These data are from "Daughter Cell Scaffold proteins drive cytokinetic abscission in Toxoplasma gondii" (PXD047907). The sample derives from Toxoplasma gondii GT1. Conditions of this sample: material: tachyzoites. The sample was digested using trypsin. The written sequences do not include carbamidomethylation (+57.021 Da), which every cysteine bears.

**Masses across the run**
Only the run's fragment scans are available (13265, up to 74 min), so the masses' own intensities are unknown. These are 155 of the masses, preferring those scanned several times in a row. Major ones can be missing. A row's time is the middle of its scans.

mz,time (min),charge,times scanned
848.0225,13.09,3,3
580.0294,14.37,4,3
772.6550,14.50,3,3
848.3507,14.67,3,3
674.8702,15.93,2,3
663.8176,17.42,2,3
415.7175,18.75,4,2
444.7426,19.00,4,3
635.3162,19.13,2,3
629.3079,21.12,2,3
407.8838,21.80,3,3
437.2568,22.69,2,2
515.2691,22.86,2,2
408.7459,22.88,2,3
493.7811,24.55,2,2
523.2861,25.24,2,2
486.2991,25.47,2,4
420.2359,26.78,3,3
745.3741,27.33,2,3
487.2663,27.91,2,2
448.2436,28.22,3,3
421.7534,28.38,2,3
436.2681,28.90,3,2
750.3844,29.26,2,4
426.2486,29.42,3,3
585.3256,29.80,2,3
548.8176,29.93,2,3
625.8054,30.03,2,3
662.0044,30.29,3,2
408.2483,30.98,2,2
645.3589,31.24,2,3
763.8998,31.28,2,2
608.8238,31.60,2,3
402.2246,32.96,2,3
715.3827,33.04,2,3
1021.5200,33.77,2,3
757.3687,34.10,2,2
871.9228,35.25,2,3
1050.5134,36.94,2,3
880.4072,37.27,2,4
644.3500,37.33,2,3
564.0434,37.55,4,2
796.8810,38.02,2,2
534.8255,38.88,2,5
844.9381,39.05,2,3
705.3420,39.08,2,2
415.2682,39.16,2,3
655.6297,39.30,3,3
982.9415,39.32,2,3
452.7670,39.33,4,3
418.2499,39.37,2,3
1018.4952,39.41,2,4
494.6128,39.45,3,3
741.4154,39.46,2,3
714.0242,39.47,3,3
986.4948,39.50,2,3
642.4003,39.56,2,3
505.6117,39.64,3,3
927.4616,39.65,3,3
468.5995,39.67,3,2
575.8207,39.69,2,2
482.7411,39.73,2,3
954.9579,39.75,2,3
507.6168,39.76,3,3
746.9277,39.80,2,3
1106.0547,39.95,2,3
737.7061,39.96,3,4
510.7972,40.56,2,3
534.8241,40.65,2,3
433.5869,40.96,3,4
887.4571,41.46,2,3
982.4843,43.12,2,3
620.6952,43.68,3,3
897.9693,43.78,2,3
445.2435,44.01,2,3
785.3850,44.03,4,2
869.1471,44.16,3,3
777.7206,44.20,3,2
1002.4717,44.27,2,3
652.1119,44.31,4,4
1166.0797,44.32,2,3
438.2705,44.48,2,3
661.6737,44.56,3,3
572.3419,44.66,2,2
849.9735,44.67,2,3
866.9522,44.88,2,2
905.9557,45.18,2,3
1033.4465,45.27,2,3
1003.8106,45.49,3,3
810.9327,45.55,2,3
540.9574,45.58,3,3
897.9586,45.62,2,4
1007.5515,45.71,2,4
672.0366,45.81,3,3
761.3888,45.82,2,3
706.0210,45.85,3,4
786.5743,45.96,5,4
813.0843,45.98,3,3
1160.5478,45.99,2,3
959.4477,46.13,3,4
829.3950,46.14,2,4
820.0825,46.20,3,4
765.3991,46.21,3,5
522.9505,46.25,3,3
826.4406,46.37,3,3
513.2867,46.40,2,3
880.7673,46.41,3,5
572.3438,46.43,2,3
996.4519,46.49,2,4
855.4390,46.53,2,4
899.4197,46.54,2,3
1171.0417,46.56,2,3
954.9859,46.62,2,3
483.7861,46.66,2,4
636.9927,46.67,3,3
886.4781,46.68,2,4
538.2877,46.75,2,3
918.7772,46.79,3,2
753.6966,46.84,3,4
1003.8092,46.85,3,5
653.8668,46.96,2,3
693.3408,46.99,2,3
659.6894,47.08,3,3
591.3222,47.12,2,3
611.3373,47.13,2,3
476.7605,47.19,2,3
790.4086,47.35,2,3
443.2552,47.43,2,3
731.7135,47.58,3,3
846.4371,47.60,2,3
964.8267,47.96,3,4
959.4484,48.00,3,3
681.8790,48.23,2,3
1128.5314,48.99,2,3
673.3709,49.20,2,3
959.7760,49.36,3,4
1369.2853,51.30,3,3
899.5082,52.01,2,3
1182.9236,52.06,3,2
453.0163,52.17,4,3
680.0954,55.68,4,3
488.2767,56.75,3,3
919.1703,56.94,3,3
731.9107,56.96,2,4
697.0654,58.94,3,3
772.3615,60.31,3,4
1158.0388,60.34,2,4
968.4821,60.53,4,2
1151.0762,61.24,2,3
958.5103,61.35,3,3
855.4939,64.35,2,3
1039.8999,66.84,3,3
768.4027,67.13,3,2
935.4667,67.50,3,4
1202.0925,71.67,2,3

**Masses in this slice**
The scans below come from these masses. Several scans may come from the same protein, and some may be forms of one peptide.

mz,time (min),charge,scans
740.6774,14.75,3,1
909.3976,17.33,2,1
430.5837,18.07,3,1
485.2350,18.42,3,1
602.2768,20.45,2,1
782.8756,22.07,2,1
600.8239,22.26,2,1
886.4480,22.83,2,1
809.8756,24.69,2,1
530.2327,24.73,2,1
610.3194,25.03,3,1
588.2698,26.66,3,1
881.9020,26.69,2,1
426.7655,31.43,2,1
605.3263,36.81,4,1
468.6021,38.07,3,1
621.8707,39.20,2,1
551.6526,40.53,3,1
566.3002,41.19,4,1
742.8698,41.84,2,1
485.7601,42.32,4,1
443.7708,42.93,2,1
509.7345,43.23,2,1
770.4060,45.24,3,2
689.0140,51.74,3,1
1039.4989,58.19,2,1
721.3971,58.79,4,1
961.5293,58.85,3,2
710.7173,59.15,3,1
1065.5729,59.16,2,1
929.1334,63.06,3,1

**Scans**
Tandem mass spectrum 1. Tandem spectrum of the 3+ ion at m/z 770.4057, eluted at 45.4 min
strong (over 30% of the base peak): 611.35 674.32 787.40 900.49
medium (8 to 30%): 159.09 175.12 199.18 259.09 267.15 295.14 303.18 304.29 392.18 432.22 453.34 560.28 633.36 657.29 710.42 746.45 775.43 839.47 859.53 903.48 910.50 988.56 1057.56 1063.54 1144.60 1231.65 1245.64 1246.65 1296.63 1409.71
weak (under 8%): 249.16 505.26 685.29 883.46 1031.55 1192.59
Peak annotations: 175.12 is y1+, 303.18 is y2+, 432.22 is y3+, 560.28 is y4+, 674.32 is y5+, 787.40 is y6+, 900.49 is y7+, 1063.54 is y8+, 1192.59 is y9+, 633.36 is b5+, 746.45 is b6+, 859.53 is b7+, 988.56 is b8+, 1246.65 is b10+, 1409.71 is b11+, 657.29 is y5-NH3+, 883.46 is y7-NH3+, 259.09 is int(EE), 392.18 is int(DYL), 505.26 is int(DYLL)
Proposed peptide: IKDYLLLEEEYILNQEQR
Probability correct: 99%

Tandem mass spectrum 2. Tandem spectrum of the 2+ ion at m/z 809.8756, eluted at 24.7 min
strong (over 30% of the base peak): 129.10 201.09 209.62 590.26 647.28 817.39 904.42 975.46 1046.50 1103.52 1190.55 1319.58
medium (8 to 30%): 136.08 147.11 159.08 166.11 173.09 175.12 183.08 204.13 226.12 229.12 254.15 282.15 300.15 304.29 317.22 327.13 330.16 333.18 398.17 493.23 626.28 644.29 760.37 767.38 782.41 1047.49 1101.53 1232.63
Peak annotations: 147.11 is y1+, 333.18 is y3+, 590.26 is y5+, 647.28 is y6+, 760.37 is y7+, 817.39 is y8+, 904.42 is y9+, 975.46 is y10+, 1046.50 is y11+, 1103.52 is y12+, 1190.55 is y13+, 1319.58 is y14+, 201.09 is b2+, 300.15 is b3+, 644.29 is b7+, 129.10 is y1-H2O+, 183.08 is b2-H2O+, 282.15 is b3-H2O+, 626.28 is b7-H2O+, 173.09 is a2+, 159.08 is int(AS), 229.12 is int(VE)
Proposed peptide: EAVESGAASGLGPCGEK
Probability correct: 99%

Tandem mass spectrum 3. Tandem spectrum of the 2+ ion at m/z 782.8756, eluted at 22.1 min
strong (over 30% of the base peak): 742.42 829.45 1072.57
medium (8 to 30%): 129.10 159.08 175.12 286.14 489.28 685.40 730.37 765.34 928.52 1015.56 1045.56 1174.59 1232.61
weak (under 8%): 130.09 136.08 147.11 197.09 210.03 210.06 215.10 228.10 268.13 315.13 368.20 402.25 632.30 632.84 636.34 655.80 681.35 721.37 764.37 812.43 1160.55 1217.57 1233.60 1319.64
Peak annotations: 175.12 is y1+, 402.25 is y3+, 489.28 is y4+, 685.40 is y6+, 742.42 is y7+, 829.45 is y8+, 928.52 is y9+, 1015.56 is y10+, 1072.57 is y11+, 1232.61 is y12+, 1319.64 is y13+, 159.08 is b2+, 812.43 is y8-NH3+, 228.10 is b3-H2O+, 315.13 is b4-H2O+
Proposed peptide: ASSSCGSVSGPVSQVR
Probability correct: 99%

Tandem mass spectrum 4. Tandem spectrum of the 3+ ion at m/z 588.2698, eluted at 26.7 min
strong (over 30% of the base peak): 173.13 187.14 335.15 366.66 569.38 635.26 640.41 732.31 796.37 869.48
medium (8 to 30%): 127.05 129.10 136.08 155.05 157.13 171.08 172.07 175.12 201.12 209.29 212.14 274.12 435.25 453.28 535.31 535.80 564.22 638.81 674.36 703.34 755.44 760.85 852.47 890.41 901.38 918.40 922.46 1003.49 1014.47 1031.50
Peak annotations: 175.12 is y1+, 335.15 is y2+, 564.22 is y4+, 635.26 is y5+, 732.31 is y6+, 366.66 is y6++, 638.81 is y11++, 703.34 is y12++, 760.85 is y13++, 796.37 is y14++, 172.07 is b2+, 918.40 is b9+, 1031.50 is b10+, 155.05 is b2-NH3+, 901.38 is b9-NH3+, 1014.47 is b10-NH3+, 890.41 is a9+, 1003.49 is a10+
Proposed peptide: GNADEFRGALPANDCR
Probability correct: 99%

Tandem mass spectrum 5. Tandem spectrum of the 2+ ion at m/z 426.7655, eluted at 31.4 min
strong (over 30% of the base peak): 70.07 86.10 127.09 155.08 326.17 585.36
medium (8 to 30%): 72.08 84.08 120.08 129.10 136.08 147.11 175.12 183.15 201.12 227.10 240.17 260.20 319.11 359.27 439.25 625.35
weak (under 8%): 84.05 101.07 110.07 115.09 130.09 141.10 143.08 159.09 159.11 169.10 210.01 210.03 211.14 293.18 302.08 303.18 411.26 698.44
Peak annotations: nothing assigned
Proposed peptide: none found

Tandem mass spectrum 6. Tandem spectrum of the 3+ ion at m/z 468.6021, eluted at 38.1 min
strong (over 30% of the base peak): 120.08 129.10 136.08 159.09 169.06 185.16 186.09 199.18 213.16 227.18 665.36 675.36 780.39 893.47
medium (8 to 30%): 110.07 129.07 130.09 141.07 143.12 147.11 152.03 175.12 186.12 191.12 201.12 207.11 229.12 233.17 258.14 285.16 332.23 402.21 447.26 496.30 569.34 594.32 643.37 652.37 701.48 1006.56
Peak annotations: 147.11 is y1+, 332.23 is y3+, 447.26 is y4+, 594.32 is y5+, 665.36 is y6+, 780.39 is y7+, 893.47 is y8+, 1006.56 is y9+, 186.09 is b2+, 285.16 is b3+, 129.10 is y1-H2O+, 130.09 is y1-NH3+, 169.06 is b2-NH3+, 185.16 is int(VL-CO), 186.12 is int(GK), 199.18 is int(LL-CO), 201.12 is int(ID-CO), 213.16 is int(VL), 227.18 is int(LL), 229.12 is int(ID), 120.08 is immonium F
Proposed peptide: GQVLLIDAFDGKK
Probability correct: 99%

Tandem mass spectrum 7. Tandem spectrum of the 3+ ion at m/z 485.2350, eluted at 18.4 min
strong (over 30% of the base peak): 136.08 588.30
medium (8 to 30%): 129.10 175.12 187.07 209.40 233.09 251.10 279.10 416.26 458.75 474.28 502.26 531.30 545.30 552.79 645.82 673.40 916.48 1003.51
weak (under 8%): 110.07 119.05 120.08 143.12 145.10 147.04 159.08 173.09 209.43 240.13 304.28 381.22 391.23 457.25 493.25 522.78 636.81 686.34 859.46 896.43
Peak annotations: 175.12 is y1+, 416.26 is y3+, 545.30 is y4+, 673.40 is y5+, 859.46 is y7+, 916.48 is y8+, 458.75 is y8++, 1003.51 is y9+, 502.26 is y9++, 552.79 is y10++, 588.30 is y11++, 645.82 is y12++, 279.10 is b2+, 493.25 is y9-H2O++, 636.81 is y12-H2O++, 251.10 is a2+, 145.10 is int(AT-CO), 159.08 is int(DA-CO), 173.09 is int(AT), 187.07 is int(DA), 136.08 is immonium Y
Proposed peptide: YDATSGGEKEIQR
Probability correct: 99%

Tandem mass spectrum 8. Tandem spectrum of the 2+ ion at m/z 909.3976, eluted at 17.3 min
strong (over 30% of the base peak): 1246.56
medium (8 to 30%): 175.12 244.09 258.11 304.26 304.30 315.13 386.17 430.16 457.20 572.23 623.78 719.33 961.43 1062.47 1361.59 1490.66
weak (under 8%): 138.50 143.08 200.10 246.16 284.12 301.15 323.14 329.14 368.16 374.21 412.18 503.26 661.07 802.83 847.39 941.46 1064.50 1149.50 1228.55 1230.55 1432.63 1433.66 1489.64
Peak annotations: 175.12 is y1+, 246.16 is y2+, 374.21 is y4+, 503.26 is y5+, 719.33 is y7+, 847.39 is y8+, 961.43 is y9+, 1062.47 is y10+, 1149.50 is y11+, 1246.56 is y12+, 623.78 is y12++, 1361.59 is y13+, 1432.63 is y14+, 1489.64 is y15+, 143.08 is b2+, 258.11 is b3+, 329.14 is b4+, 386.17 is b5+, 457.20 is b6+, 572.23 is b7+, 1228.55 is y12-H2O+, 368.16 is b5-H2O+, 301.15 is a4+, 200.10 is int(AGA), 244.09 is int(DAG), 284.12 is int(ADP), 315.13 is int(ADAG), 1490.66 is y15+ iso1
Proposed peptide: AADAGADPSTNQSEEGAAR
Probability correct: 99%

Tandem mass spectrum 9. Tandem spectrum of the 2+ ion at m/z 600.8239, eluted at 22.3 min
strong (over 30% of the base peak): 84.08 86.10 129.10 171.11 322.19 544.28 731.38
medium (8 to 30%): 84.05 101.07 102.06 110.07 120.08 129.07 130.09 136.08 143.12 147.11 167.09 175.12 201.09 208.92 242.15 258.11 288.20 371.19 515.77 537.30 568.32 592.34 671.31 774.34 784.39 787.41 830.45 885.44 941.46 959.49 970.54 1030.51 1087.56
Peak annotations: nothing assigned
Proposed peptide: no confident match

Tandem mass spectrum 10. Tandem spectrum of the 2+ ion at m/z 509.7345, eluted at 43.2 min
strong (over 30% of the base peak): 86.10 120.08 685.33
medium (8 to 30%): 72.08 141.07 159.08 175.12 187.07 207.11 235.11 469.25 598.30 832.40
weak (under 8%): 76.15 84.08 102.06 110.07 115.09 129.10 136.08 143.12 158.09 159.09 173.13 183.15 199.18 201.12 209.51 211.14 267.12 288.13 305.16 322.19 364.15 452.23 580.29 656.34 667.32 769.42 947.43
Peak annotations: 175.12 is y1+, 322.19 is y2+, 469.25 is y3+, 598.30 is y4+, 685.33 is y5+, 832.40 is y6+, 947.43 is y7+, 187.07 is b2+, 158.09 is y1-NH3+, 305.16 is y2-NH3+, 452.23 is y3-NH3+, 580.29 is y4-H2O+, 667.32 is y5-H2O+, 159.08 is a2+, 207.11 is int(FS-CO), 235.11 is int(FS), 364.15 is int(FSE), 102.06 is immonium E, 120.08 is immonium F
Proposed peptide: ADFSEFFR
Probability correct: 99%

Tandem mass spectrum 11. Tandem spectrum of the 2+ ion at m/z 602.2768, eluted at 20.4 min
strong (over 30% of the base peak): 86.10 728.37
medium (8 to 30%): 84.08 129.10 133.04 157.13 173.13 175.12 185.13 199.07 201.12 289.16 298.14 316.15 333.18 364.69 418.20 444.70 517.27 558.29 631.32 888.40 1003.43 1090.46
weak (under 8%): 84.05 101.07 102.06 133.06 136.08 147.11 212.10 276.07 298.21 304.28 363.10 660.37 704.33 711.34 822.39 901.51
Peak annotations: 175.12 is y1+, 289.16 is y3+, 418.20 is y4+, 517.27 is y5+, 631.32 is y6+, 728.37 is y7+, 364.69 is y7++, 888.40 is y8+, 444.70 is y8++, 1003.43 is y9+, 1090.46 is y10+, 201.12 is b2+, 316.15 is b3+, 711.34 is y7-NH3+, 298.14 is b3-H2O+, 173.13 is a2+, 212.10 is int(PN), 276.07 is int(DC), 363.10 is int(SDC), 84.05 is immonium E-H2O, 86.10 is immonium L/I, 102.06 is immonium E, 133.04 is immonium C(cam)
Proposed peptide: LSDCPNVEGGR
Probability correct: 99%

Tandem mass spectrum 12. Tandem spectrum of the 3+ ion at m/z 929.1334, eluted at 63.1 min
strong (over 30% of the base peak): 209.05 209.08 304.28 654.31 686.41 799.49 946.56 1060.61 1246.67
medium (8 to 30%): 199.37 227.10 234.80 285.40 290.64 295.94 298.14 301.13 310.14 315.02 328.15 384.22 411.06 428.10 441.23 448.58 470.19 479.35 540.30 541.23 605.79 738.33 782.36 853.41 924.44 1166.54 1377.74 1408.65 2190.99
Peak annotations: 686.41 is y6+, 799.49 is y7+, 946.56 is y8+, 1060.61 is y9+, 1246.67 is y10+, 1377.74 is y11+, 470.19 is b5+, 541.23 is b6+, 654.31 is b7+, 782.36 is b8+, 853.41 is b9+, 924.44 is b10+, 1408.65 is b14+, 227.10 is int(PE), 298.14 is int(PEA), 301.13 is int(WN), 310.14 is int(PTE-H2O), 328.15 is int(PTE), 441.23 is int(LPTE)
Proposed peptide: AGDPEALQAALENQMWNFLPTEIVK
Probability correct: 99%

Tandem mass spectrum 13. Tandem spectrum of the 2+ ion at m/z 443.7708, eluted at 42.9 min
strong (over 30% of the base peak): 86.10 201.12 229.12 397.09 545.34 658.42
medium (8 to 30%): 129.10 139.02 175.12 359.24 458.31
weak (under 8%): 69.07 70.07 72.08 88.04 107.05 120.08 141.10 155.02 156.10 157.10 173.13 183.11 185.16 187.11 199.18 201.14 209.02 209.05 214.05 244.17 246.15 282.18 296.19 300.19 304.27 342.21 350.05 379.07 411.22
Peak annotations: 175.12 is y1+, 246.15 is y2+, 359.24 is y3+, 458.31 is y4+, 545.34 is y5+, 658.42 is y6+, 229.12 is b2+, 342.21 is y3-NH3+, 411.22 is b4-H2O+, 88.04 is a1+, 201.12 is a2+, 187.11 is int(SV), 282.18 is int(ISV-H2O), 300.19 is int(ISV), 72.08 is immonium V, 86.10 is immonium L/I
Proposed peptide: DLISVLAR
Probability correct: 99%

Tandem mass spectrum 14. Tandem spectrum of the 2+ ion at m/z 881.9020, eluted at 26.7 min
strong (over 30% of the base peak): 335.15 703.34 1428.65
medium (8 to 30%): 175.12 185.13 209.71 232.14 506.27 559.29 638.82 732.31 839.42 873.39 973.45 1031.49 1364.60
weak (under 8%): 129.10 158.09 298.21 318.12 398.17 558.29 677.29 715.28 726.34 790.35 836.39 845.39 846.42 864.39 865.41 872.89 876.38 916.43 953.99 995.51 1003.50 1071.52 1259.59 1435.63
Same neutral mass as scan 4, in a different charge state and at about the same time. The peaks in common include scan 4's b10+, y1+, y2+, y6+, y11++ and y12++.
Peak annotations: 175.12 is y1+, 335.15 is y2+, 732.31 is y6+, 845.39 is y7+, 916.43 is y8+, 973.45 is y9+, 638.82 is y11++, 703.34 is y12++, 790.35 is b7+, 1031.49 is b10+, 1428.65 is b14+, 158.09 is y1-NH3+, 318.12 is y2-NH3+, 715.28 is y6-NH3+, 1259.59 is y11-NH3+, 872.89 is precursor-H2O++, 873.39 is precursor-NH3++, 185.13 is int(AL), 398.17 is int(PAND)
Proposed peptide: GNADEFRGALPANDCR
Probability correct: 99%

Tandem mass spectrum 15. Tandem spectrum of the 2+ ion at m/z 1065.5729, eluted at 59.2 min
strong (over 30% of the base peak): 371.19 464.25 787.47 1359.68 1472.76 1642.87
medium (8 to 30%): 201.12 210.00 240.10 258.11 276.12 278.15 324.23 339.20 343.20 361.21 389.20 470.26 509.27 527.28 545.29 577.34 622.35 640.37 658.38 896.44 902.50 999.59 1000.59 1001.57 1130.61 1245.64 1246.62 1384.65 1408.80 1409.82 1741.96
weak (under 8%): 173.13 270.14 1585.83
Peak annotations: 278.15 is y2+, 464.25 is y4+, 577.34 is y5+, 787.47 is y7+, 902.50 is y8+, 1001.57 is y9+, 1130.61 is y10+, 1245.64 is y11+, 1359.68 is y12+, 1472.76 is y13+, 1642.87 is y15+, 276.12 is b3+, 389.20 is b4+, 545.29 is b6+, 658.38 is b7+, 258.11 is b3-H2O+, 371.19 is b4-H2O+, 470.26 is b5-H2O+, 527.28 is b6-H2O+, 640.37 is b7-H2O+, 361.21 is a4+, 173.13 is int(SI-CO), 201.12 is int(SI), 324.23 is int(PLI)
Proposed peptide: TSSIVGILNDEVDPLISVMK
Probability correct: 99%

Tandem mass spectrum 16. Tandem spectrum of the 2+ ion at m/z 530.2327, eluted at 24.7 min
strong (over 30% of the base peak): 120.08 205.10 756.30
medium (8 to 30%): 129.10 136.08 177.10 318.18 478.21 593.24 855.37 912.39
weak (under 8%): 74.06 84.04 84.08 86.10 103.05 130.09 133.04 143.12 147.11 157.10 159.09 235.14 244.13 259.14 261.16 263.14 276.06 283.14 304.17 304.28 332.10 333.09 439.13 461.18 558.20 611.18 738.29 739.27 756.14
Peak annotations: 147.11 is y1+, 261.16 is y2+, 318.18 is y3+, 478.21 is y4+, 593.24 is y5+, 756.30 is y6+, 855.37 is y7+, 912.39 is y8+, 205.10 is b2+, 304.17 is b3+, 129.10 is y1-H2O+, 130.09 is y1-NH3+, 244.13 is y2-NH3+, 461.18 is y4-NH3+, 738.29 is y6-H2O+, 739.27 is y6-NH3+, 177.10 is a2+, 157.10 is int(GV), 235.14 is int(VY-CO), 263.14 is int(VY), 276.06 is int(DC), 332.10 is int(CGN), 333.09 is int(DCG), 439.13 is int(YDC), 84.08 is immonium K-NH3, 120.08 is immonium F, 133.04 is immonium C(cam), 136.08 is immonium Y
Proposed peptide: FGVYDCGNK
Probability correct: 99%

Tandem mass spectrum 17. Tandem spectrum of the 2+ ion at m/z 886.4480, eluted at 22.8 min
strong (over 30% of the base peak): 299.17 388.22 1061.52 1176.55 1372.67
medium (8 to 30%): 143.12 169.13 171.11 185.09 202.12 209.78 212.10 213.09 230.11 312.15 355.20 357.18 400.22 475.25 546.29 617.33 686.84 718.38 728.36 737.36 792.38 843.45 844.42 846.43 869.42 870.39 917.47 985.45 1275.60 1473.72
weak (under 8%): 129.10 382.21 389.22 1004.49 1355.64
Peak annotations: 388.22 is y4+, 475.25 is y5+, 546.29 is y6+, 617.33 is y7+, 718.38 is y8+, 846.43 is y9+, 917.47 is y10+, 1061.52 is y12+, 1176.55 is y13+, 1372.67 is y15+, 686.84 is y15++, 1473.72 is y16+, 737.36 is y16++, 171.11 is b2+, 299.17 is b3+, 400.22 is b4+, 129.10 is y1-H2O+, 1355.64 is y15-NH3+, 728.36 is y16-H2O++, 382.21 is b4-H2O+, 143.12 is a2+, 185.09 is int(SP), 202.12 is int(QT-CO), 212.10 is int(QT-H2O), 230.11 is int(QT), 312.15 is int(PVD)
Proposed peptide: AVQTPVDGSAQTAASPSGK
Probability correct: 99%

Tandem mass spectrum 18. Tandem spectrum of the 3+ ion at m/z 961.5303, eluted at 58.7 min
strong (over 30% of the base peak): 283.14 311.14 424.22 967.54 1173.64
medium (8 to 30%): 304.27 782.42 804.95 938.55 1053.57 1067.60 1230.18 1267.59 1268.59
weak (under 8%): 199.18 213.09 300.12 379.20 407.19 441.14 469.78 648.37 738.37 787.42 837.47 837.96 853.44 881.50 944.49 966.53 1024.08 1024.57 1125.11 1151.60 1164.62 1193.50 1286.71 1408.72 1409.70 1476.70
Peak annotations: 938.55 is y8+, 469.78 is y8++, 1053.57 is y9+, 804.95 is y14++, 967.54 is y17++, 1024.08 is y18++, 1067.60 is y19++, 1125.11 is y20++, 1173.64 is y21++, 1230.18 is y22++, 1286.71 is y23++, 311.14 is b2+, 424.22 is b3+, 1164.62 is y21-H2O++, 283.14 is a2+, 213.09 is int(PD), 300.12 is int(PDS)
Proposed peptide: YFILPDSLPLDTLLIDDTPLQRPAR
Probability correct: 90%

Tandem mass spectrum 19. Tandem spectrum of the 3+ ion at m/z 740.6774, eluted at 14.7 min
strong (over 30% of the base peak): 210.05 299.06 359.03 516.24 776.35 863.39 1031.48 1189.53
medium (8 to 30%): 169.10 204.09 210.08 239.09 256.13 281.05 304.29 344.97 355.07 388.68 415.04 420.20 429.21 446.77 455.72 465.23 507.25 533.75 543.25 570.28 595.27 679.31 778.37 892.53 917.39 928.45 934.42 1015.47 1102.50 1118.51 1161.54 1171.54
Peak annotations: 507.25 is y5+, 679.31 is y7+, 776.35 is y8+, 388.68 is y8++, 863.39 is y9+, 934.42 is y10+, 1031.48 is y11+, 516.24 is y11++, 1118.51 is y12+, 256.13 is b3+, 429.21 is b9++, 928.45 is b10+, 1015.47 is b11+, 1102.50 is b12+, 1189.53 is b13+, 595.27 is b13++, 917.39 is y10-NH3+, 420.20 is b9-H2O++, 455.72 is b10-H2O++, 543.25 is b12-NH3++, 1171.54 is b13-H2O+, 1161.54 is a13+, 169.10 is int(PA)
Proposed peptide: SPARPSSSSASSSPASPGDSSASR
Probability correct: 90%

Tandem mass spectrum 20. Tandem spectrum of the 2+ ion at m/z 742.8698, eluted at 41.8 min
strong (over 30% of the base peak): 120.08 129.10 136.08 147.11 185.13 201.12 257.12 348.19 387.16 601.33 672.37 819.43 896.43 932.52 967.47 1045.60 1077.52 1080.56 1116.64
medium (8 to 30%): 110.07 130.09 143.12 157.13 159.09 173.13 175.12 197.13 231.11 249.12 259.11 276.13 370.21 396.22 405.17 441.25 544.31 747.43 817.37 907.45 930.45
Peak annotations: 147.11 is y1+, 896.43 is y8+, 967.47 is y9+, 1080.56 is y10+, 405.17 is b3+, 129.10 is y1-H2O+, 130.09 is y1-NH3+, 259.11 is b2-H2O+, 387.16 is b3-H2O+, 249.12 is a2+, 370.21 is int(QLAG), 120.08 is immonium F, 136.08 is immonium Y
Proposed peptide: EFQLAGETLDAYK
Probability correct: 90%

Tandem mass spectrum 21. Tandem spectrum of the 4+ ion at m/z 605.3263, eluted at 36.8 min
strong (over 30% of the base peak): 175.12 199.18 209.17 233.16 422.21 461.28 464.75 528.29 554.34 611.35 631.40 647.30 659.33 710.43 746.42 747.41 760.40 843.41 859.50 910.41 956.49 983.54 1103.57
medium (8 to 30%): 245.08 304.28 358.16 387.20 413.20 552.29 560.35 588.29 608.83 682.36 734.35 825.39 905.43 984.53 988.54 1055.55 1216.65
Peak annotations: 175.12 is y1+, 461.28 is y4+, 560.35 is y5+, 631.40 is y6+, 746.42 is y7+, 859.50 is y8+, 988.54 is y9+, 1103.57 is y10+, 552.29 is y10++, 1216.65 is y11+, 608.83 is y11++, 682.36 is y12++, 984.53 is y18++, 588.29 is b5+, 659.33 is b6+, 843.41 is b8+, 422.21 is b8++, 956.49 is b9+, 1055.55 is b10+, 528.29 is b10++, 825.39 is b8-H2O+, 413.20 is b8-H2O++, 245.08 is int(DE), 358.16 is int(IDE)
Proposed peptide: LAHEHAPSIVFIDEIDAVGTKR
Probability correct: 99%

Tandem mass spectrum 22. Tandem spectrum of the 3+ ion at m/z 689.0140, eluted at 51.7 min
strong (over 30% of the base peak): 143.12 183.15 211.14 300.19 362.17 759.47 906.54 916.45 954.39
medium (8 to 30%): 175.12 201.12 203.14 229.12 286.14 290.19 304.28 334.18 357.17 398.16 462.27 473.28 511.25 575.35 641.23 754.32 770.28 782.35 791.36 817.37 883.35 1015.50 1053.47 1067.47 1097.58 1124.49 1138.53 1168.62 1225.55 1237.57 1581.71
Peak annotations: 203.14 is y2+, 300.19 is y3+, 916.45 is y9+, 229.12 is b2+, 286.14 is b3+, 357.17 is b4+, 1581.71 is b16+, 791.36 is b16++, 511.25 is b6-H2O+, 782.35 is b16-H2O++, 201.12 is a2+
Proposed peptide: LDGATAVALEAHEMGDLAPLA
Probability correct: 90%

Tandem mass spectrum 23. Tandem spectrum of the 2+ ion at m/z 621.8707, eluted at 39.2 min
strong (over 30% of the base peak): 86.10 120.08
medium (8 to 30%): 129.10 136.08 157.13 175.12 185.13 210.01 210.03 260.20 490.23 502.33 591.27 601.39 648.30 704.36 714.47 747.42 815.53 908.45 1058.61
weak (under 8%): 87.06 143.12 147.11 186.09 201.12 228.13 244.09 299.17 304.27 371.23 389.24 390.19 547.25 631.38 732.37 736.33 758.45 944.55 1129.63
Peak annotations: 147.11 is y1+, 260.20 is y2+, 389.24 is y3+, 502.33 is y4+, 601.39 is y5+, 714.47 is y6+, 815.53 is y7+, 944.55 is y8+, 1058.61 is y9+, 1129.63 is y10+, 185.13 is b2+, 299.17 is b3+, 129.10 is y1-H2O+, 371.23 is y3-H2O+, 157.13 is a2+, 186.09 is int(AN), 244.09 is int(NE), 86.10 is immonium L/I, 87.06 is immonium N
Proposed peptide: LANETLVIELK
Probability correct: 99%

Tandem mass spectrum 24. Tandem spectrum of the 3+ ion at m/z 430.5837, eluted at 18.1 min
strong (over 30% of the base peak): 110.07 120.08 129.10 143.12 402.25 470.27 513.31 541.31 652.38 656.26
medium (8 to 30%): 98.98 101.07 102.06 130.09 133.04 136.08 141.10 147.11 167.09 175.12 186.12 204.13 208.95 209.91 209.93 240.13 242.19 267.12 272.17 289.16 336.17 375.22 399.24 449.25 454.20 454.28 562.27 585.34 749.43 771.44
Peak annotations: 147.11 is y1+, 204.13 is y2+, 454.28 is y4+, 652.38 is y6+, 749.43 is y7+, 375.22 is y7++, 399.24 is b3+, 470.27 is b4+, 541.31 is b5+, 129.10 is y1-H2O+, 130.09 is y1-NH3+, 186.12 is y2-H2O+, 513.31 is a5+, 240.13 is int(AAP), 336.17 is int(PTH), 449.25 is int(PTHI), 102.06 is immonium E, 110.07 is immonium H
Proposed peptide: RLEAAPPTHIGK
Probability correct: 99%

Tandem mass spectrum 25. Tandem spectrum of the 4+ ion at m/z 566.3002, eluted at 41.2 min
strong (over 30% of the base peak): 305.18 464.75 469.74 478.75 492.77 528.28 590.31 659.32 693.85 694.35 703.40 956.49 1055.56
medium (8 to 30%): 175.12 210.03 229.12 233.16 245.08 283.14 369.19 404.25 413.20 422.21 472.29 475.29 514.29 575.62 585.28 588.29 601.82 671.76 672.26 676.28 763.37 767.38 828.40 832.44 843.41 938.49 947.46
Relative to scan 21, this peptide measures about 156.10 Da lighter. Shared peaks include scan 21's b6+, b8+, b8++, b9+, b10+ and b10++. Shifted by that mass: scan 21's y4+ to 305.18 (y3+ here), y5+ to 404.25 (y4+ here), y6+ to 475.29 (y5+ here), y7+ to 590.31 (y6+ here), y8+ to 703.40 (y7+ here).
Peak annotations: 305.18 is y3+, 404.25 is y4+, 475.29 is y5+, 590.31 is y6+, 703.40 is y7+, 832.44 is y8+, 947.46 is y9+, 659.32 is b6+, 843.41 is b8+, 422.21 is b8++, 956.49 is b9+, 478.75 is b9++, 1055.56 is b10+, 528.28 is b10++, 601.82 is b11++, 413.20 is b8-H2O++, 938.49 is b9-H2O+, 469.74 is b9-H2O++, 229.12 is int(ID), 245.08 is int(DE)
Proposed peptide: LAHEHAPSIVFIDEIDAVGTK
Probability correct: 99%

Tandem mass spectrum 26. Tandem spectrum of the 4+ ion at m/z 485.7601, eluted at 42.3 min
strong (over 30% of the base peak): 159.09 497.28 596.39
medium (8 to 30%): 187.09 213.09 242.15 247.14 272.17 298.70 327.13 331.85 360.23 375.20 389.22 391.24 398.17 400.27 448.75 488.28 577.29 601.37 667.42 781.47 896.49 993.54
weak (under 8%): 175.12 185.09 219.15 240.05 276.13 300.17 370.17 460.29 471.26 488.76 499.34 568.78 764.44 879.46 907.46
Peak annotations: 175.12 is y1+, 272.17 is y2+, 400.27 is y3+, 499.34 is y4+, 596.39 is y5+, 298.70 is y5++, 667.42 is y6+, 781.47 is y7+, 391.24 is y7++, 896.49 is y8+, 448.75 is y8++, 993.54 is y9+, 497.28 is y9++, 331.85 is y9+++, 577.29 is y10++, 242.15 is b2+, 389.22 is b3+, 488.28 is b4+, 601.37 is b5+, 764.44 is y7-NH3+, 879.46 is y8-NH3+, 488.76 is y9-NH3++, 568.78 is y10-NH3++, 471.26 is b4-NH3+, 460.29 is a4+, 185.09 is int(PD-CO), 213.09 is int(PD), 219.15 is int(FV-CO), 247.14 is int(FV), 276.13 is int(QF), 300.17 is int(LW), 327.13 is int(PDN), 360.23 is int(FVL), 375.20 is int(QFV), 398.17 is int(PDNA), 159.09 is immonium W
Proposed peptide: IQFVLWCPDNAPVKPR
Probability correct: 99%

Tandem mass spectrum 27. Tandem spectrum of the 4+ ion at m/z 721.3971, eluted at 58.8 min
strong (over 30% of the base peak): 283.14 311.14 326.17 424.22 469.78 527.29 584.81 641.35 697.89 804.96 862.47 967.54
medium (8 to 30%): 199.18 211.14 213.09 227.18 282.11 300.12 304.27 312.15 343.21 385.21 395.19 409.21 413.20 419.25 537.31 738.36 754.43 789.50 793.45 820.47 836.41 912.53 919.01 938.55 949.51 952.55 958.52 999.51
Same neutral mass as scan 18, at another charge and at about the same time. The peaks in common include that scan's b2+, b3+, y8+, y8++, y14++ and y17++.
Peak annotations: 343.21 is y3+, 419.25 is y7++, 938.55 is y8+, 469.78 is y8++, 527.29 is y9++, 584.81 is y10++, 641.35 is y11++, 697.89 is y12++, 754.43 is y13++, 804.96 is y14++, 862.47 is y15++, 919.01 is y16++, 967.54 is y17++, 311.14 is b2+, 424.22 is b3+, 537.31 is b4+, 836.41 is b7+, 949.51 is b8+, 958.52 is y17-H2O++, 283.14 is a2+, 199.18 is int(IL-CO), 211.14 is int(LP), 213.09 is int(PD), 227.18 is int(IL), 282.11 is int(PDS-H2O), 300.12 is int(PDS), 326.17 is int(LPD), 413.20 is int(LPDS)
Proposed peptide: YFILPDSLPLDTLLIDDTPLQRPAR
Probability correct: 99%

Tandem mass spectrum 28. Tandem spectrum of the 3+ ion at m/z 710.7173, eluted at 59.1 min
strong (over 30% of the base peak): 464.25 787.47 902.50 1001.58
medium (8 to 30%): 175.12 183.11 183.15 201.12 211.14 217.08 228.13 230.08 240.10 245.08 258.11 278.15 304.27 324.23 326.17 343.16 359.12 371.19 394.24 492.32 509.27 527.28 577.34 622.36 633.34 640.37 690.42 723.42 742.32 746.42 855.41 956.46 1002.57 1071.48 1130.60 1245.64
Same neutral mass as scan 15, at another charge and at about the same time. The peaks in common include that scan's y2+, y4+, y5+, y7+, y8+, y9+, y10+ and y11+.
Peak annotations: 278.15 is y2+, 464.25 is y4+, 577.34 is y5+, 690.42 is y6+, 787.47 is y7+, 394.24 is y7++, 902.50 is y8+, 1001.58 is y9+, 1130.60 is y10+, 1245.64 is y11+, 258.11 is b3-H2O+, 371.19 is b4-H2O+, 527.28 is b6-H2O+, 640.37 is b7-H2O+, 183.11 is int(SI-H2O), 183.15 is int(PL-CO), 201.12 is int(SI), 211.14 is int(PL), 217.08 is int(DE-CO), 228.13 is int(LN), 230.08 is int(ND), 245.08 is int(DE), 324.23 is int(PLI), 326.17 is int(DPL), 343.16 is int(LND), 359.12 is int(NDE)
Proposed peptide: TSSIVGILNDEVDPLISVMK
Probability correct: 90%

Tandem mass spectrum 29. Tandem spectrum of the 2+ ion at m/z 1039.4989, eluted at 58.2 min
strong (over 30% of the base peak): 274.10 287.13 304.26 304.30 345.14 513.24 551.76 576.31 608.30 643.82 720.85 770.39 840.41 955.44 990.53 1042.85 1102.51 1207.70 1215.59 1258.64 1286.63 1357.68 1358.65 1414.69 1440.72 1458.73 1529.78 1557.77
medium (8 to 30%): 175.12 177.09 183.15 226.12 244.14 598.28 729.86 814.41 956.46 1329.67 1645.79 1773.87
Peak annotations: 177.09 is y2+, 244.14 is b2+, 513.24 is b5+, 840.41 is b8+, 955.44 is b9+, 1102.51 is b10+, 551.76 is b10++, 1215.59 is b11+, 608.30 is b11++, 1286.63 is b12+, 643.82 is b12++, 1357.68 is b13+, 1458.73 is b14+, 729.86 is b14++, 1557.77 is b15+, 1773.87 is b17+, 287.13 is y4-H2O+, 1440.72 is b14-H2O+, 720.85 is b14-H2O++, 770.39 is b15-H2O++, 814.41 is b16-NH3++, 1258.64 is a12+, 1329.67 is a13+, 1529.78 is a15+, 274.10 is int(SEG), 345.14 is int(SEGA)
Proposed peptide: SRPGDVLDDFLAATVSEGASA
Probability correct: 90%

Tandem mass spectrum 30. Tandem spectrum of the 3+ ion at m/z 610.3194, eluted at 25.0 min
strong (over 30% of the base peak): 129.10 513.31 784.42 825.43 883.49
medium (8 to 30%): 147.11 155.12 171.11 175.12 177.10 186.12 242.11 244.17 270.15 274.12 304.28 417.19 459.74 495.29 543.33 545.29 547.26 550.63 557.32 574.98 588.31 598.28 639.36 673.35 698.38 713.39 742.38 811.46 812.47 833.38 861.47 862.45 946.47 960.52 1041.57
Peak annotations: 147.11 is y1+, 244.17 is y2+, 513.31 is y5+, 713.39 is y7+, 784.42 is y8+, 883.49 is y9+, 545.29 is b5+, 673.35 is b6+, 833.38 is b7+, 417.19 is b7++, 946.47 is b8+, 129.10 is y1-H2O+, 495.29 is y5-H2O+, 270.15 is int(PAT)
Proposed peptide: LKSDTQCIVAAEPATPK
Probability correct: 99%

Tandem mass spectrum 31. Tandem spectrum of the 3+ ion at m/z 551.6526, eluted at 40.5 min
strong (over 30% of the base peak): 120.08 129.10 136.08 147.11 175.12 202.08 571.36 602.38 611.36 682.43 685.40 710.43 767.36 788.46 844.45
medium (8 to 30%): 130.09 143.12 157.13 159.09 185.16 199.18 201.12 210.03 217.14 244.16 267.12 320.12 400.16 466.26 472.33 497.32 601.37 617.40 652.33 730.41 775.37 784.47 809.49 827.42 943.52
Peak annotations: 175.12 is y1+, 472.33 is y4+, 601.37 is y5+, 730.41 is y6+, 844.45 is y7+, 943.52 is y8+, 497.32 is b4+, 611.36 is b5+, 710.43 is b6+, 809.49 is b7+, 827.42 is y7-NH3+, 682.43 is a6+
Proposed peptide: RNILNVVNEEALLR
Probability correct: 99%

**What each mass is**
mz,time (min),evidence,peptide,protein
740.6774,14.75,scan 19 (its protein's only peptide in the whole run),SPARPSSSSASSSPASPGDSSASR,Probable UDP-N-acetylglucosamine--peptide N-acetylglucosaminyltransferase SPINDLY (S7WCF1) (rests on one peptide)
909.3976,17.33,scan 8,AADAGADPSTNQSEEGAAR,Midasin (S7W745)
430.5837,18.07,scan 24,RLEAAPPTHIGK,26S proteasome regulatory subunit 4 homolog (A0A125YSZ9)
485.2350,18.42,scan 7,YDATSGGEKEIQR,26S proteasome regulatory subunit 4 homolog (A0A125YSZ9)
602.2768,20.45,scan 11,LSDCPNVEGGR,Gamma-soluble NSF attachment protein (S7VYF8)
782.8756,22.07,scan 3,ASSSCGSVSGPVSQVR,Gamma-soluble NSF attachment protein (S7VYF8)
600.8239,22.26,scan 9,unlabelled,-
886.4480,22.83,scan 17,AVQTPVDGSAQTAASPSGK,WD-40 repeat protein (S7UT76)
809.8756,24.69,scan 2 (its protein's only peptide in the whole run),EAVESGAASGLGPCGEK,SWI2/SNF2 ISWI-like SANT (S7UJ91) (rests on one peptide)
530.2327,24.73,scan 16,FGVYDCGNK,a variant or close relative of ADF
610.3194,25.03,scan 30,LKSDTQCIVAAEPATPK,Transmembrane protein (A0A125YZ08)
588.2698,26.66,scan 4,GNADEFRGALPANDCR,ADF
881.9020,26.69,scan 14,GNADEFRGALPANDCR,ADF
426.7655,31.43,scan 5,unlabelled,-
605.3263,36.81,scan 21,LAHEHAPSIVFIDEIDAVGTKR,26S proteasome regulatory subunit 4 homolog (A0A125YSZ9)
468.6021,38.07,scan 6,GQVLLIDAFDGKK,WD-40 repeat protein (S7UT76)
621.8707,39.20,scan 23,LANETLVIELK,Small nuclear ribonucleoprotein Sm D1 (A0A125YGA0)
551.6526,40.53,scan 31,RNILNVVNEEALLR,Transmembrane protein (A0A125YZ08)
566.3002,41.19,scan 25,LAHEHAPSIVFIDEIDAVGTK,26S proteasome regulatory subunit 4 homolog (A0A125YSZ9)
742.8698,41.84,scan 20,EFQLAGETLDAYK,Gamma-soluble NSF attachment protein (S7VYF8)
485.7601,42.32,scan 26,IQFVLWCPDNAPVKPR,ADF
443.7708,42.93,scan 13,DLISVLAR,Gamma-soluble NSF attachment protein (S7VYF8)
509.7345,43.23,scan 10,ADFSEFFR,Gamma-soluble NSF attachment protein (S7VYF8)
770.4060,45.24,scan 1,IKDYLLLEEEYILNQEQR,26S proteasome regulatory subunit 4 homolog (A0A125YSZ9)
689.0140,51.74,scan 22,LDGATAVALEAHEMGDLAPLA,ADF
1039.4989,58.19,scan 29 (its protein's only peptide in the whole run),SRPGDVLDDFLAATVSEGASA,Myosin-light-chain kinase (S7UGI6) (rests on one peptide)
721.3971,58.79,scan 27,YFILPDSLPLDTLLIDDTPLQRPAR,Small nuclear ribonucleoprotein Sm D1 (A0A125YGA0)
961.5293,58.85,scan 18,YFILPDSLPLDTLLIDDTPLQRPAR,Small nuclear ribonucleoprotein Sm D1 (A0A125YGA0)
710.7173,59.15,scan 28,TSSIVGILNDEVDPLISVMK,26S proteasome regulatory subunit 4 homolog (A0A125YSZ9)
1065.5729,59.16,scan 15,TSSIVGILNDEVDPLISVMK,26S proteasome regulatory subunit 4 homolog (A0A125YSZ9)
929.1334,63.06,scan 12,AGDPEALQAALENQMWNFLPTEIVK,Gamma-soluble NSF attachment protein (S7VYF8)

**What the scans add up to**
- Scans 1, 7, 15, 21, 24, 25 and 28: 6 peptides of 26S proteasome regulatory subunit 4 homolog (TGGT1_267080, A0A125YSZ9). These scans cover residues 25-36, 69-86, 157-176 and 274-308 of its 441 residues.
- Scans 3, 10, 11, 12, 13 and 20: 6 peptides of Gamma-soluble NSF attachment protein (TGGT1_320690, S7VYF8). These scans cover residues 115-122, 187-194, 260-297, 315-330 and 362-372 of its 407 residues.
- Scans 4, 14, 16, 22 and 26: 4 peptides of Actin depolymerizing factor ADF (ADF, O15902) or of its close relatives.
- Scans 6 and 17: 2 peptides of WD-40 repeat protein (TGGT1_313350, S7UT76). These scans cover residues 284-296 and 355-373 of its 437 residues.
- Scans 18, 23 and 27: 2 peptides of Small nuclear ribonucleoprotein Sm D1 (TGGT1_267350, A0A125YGA0). These scans cover residues 10-20 and 67-91 of its 121 residues.
- Scans 30 and 31: 2 peptides of Transmembrane protein (TGGT1_204340, A0A125YZ08). These scans cover residues 252-265 and 653-669 of its 877 residues.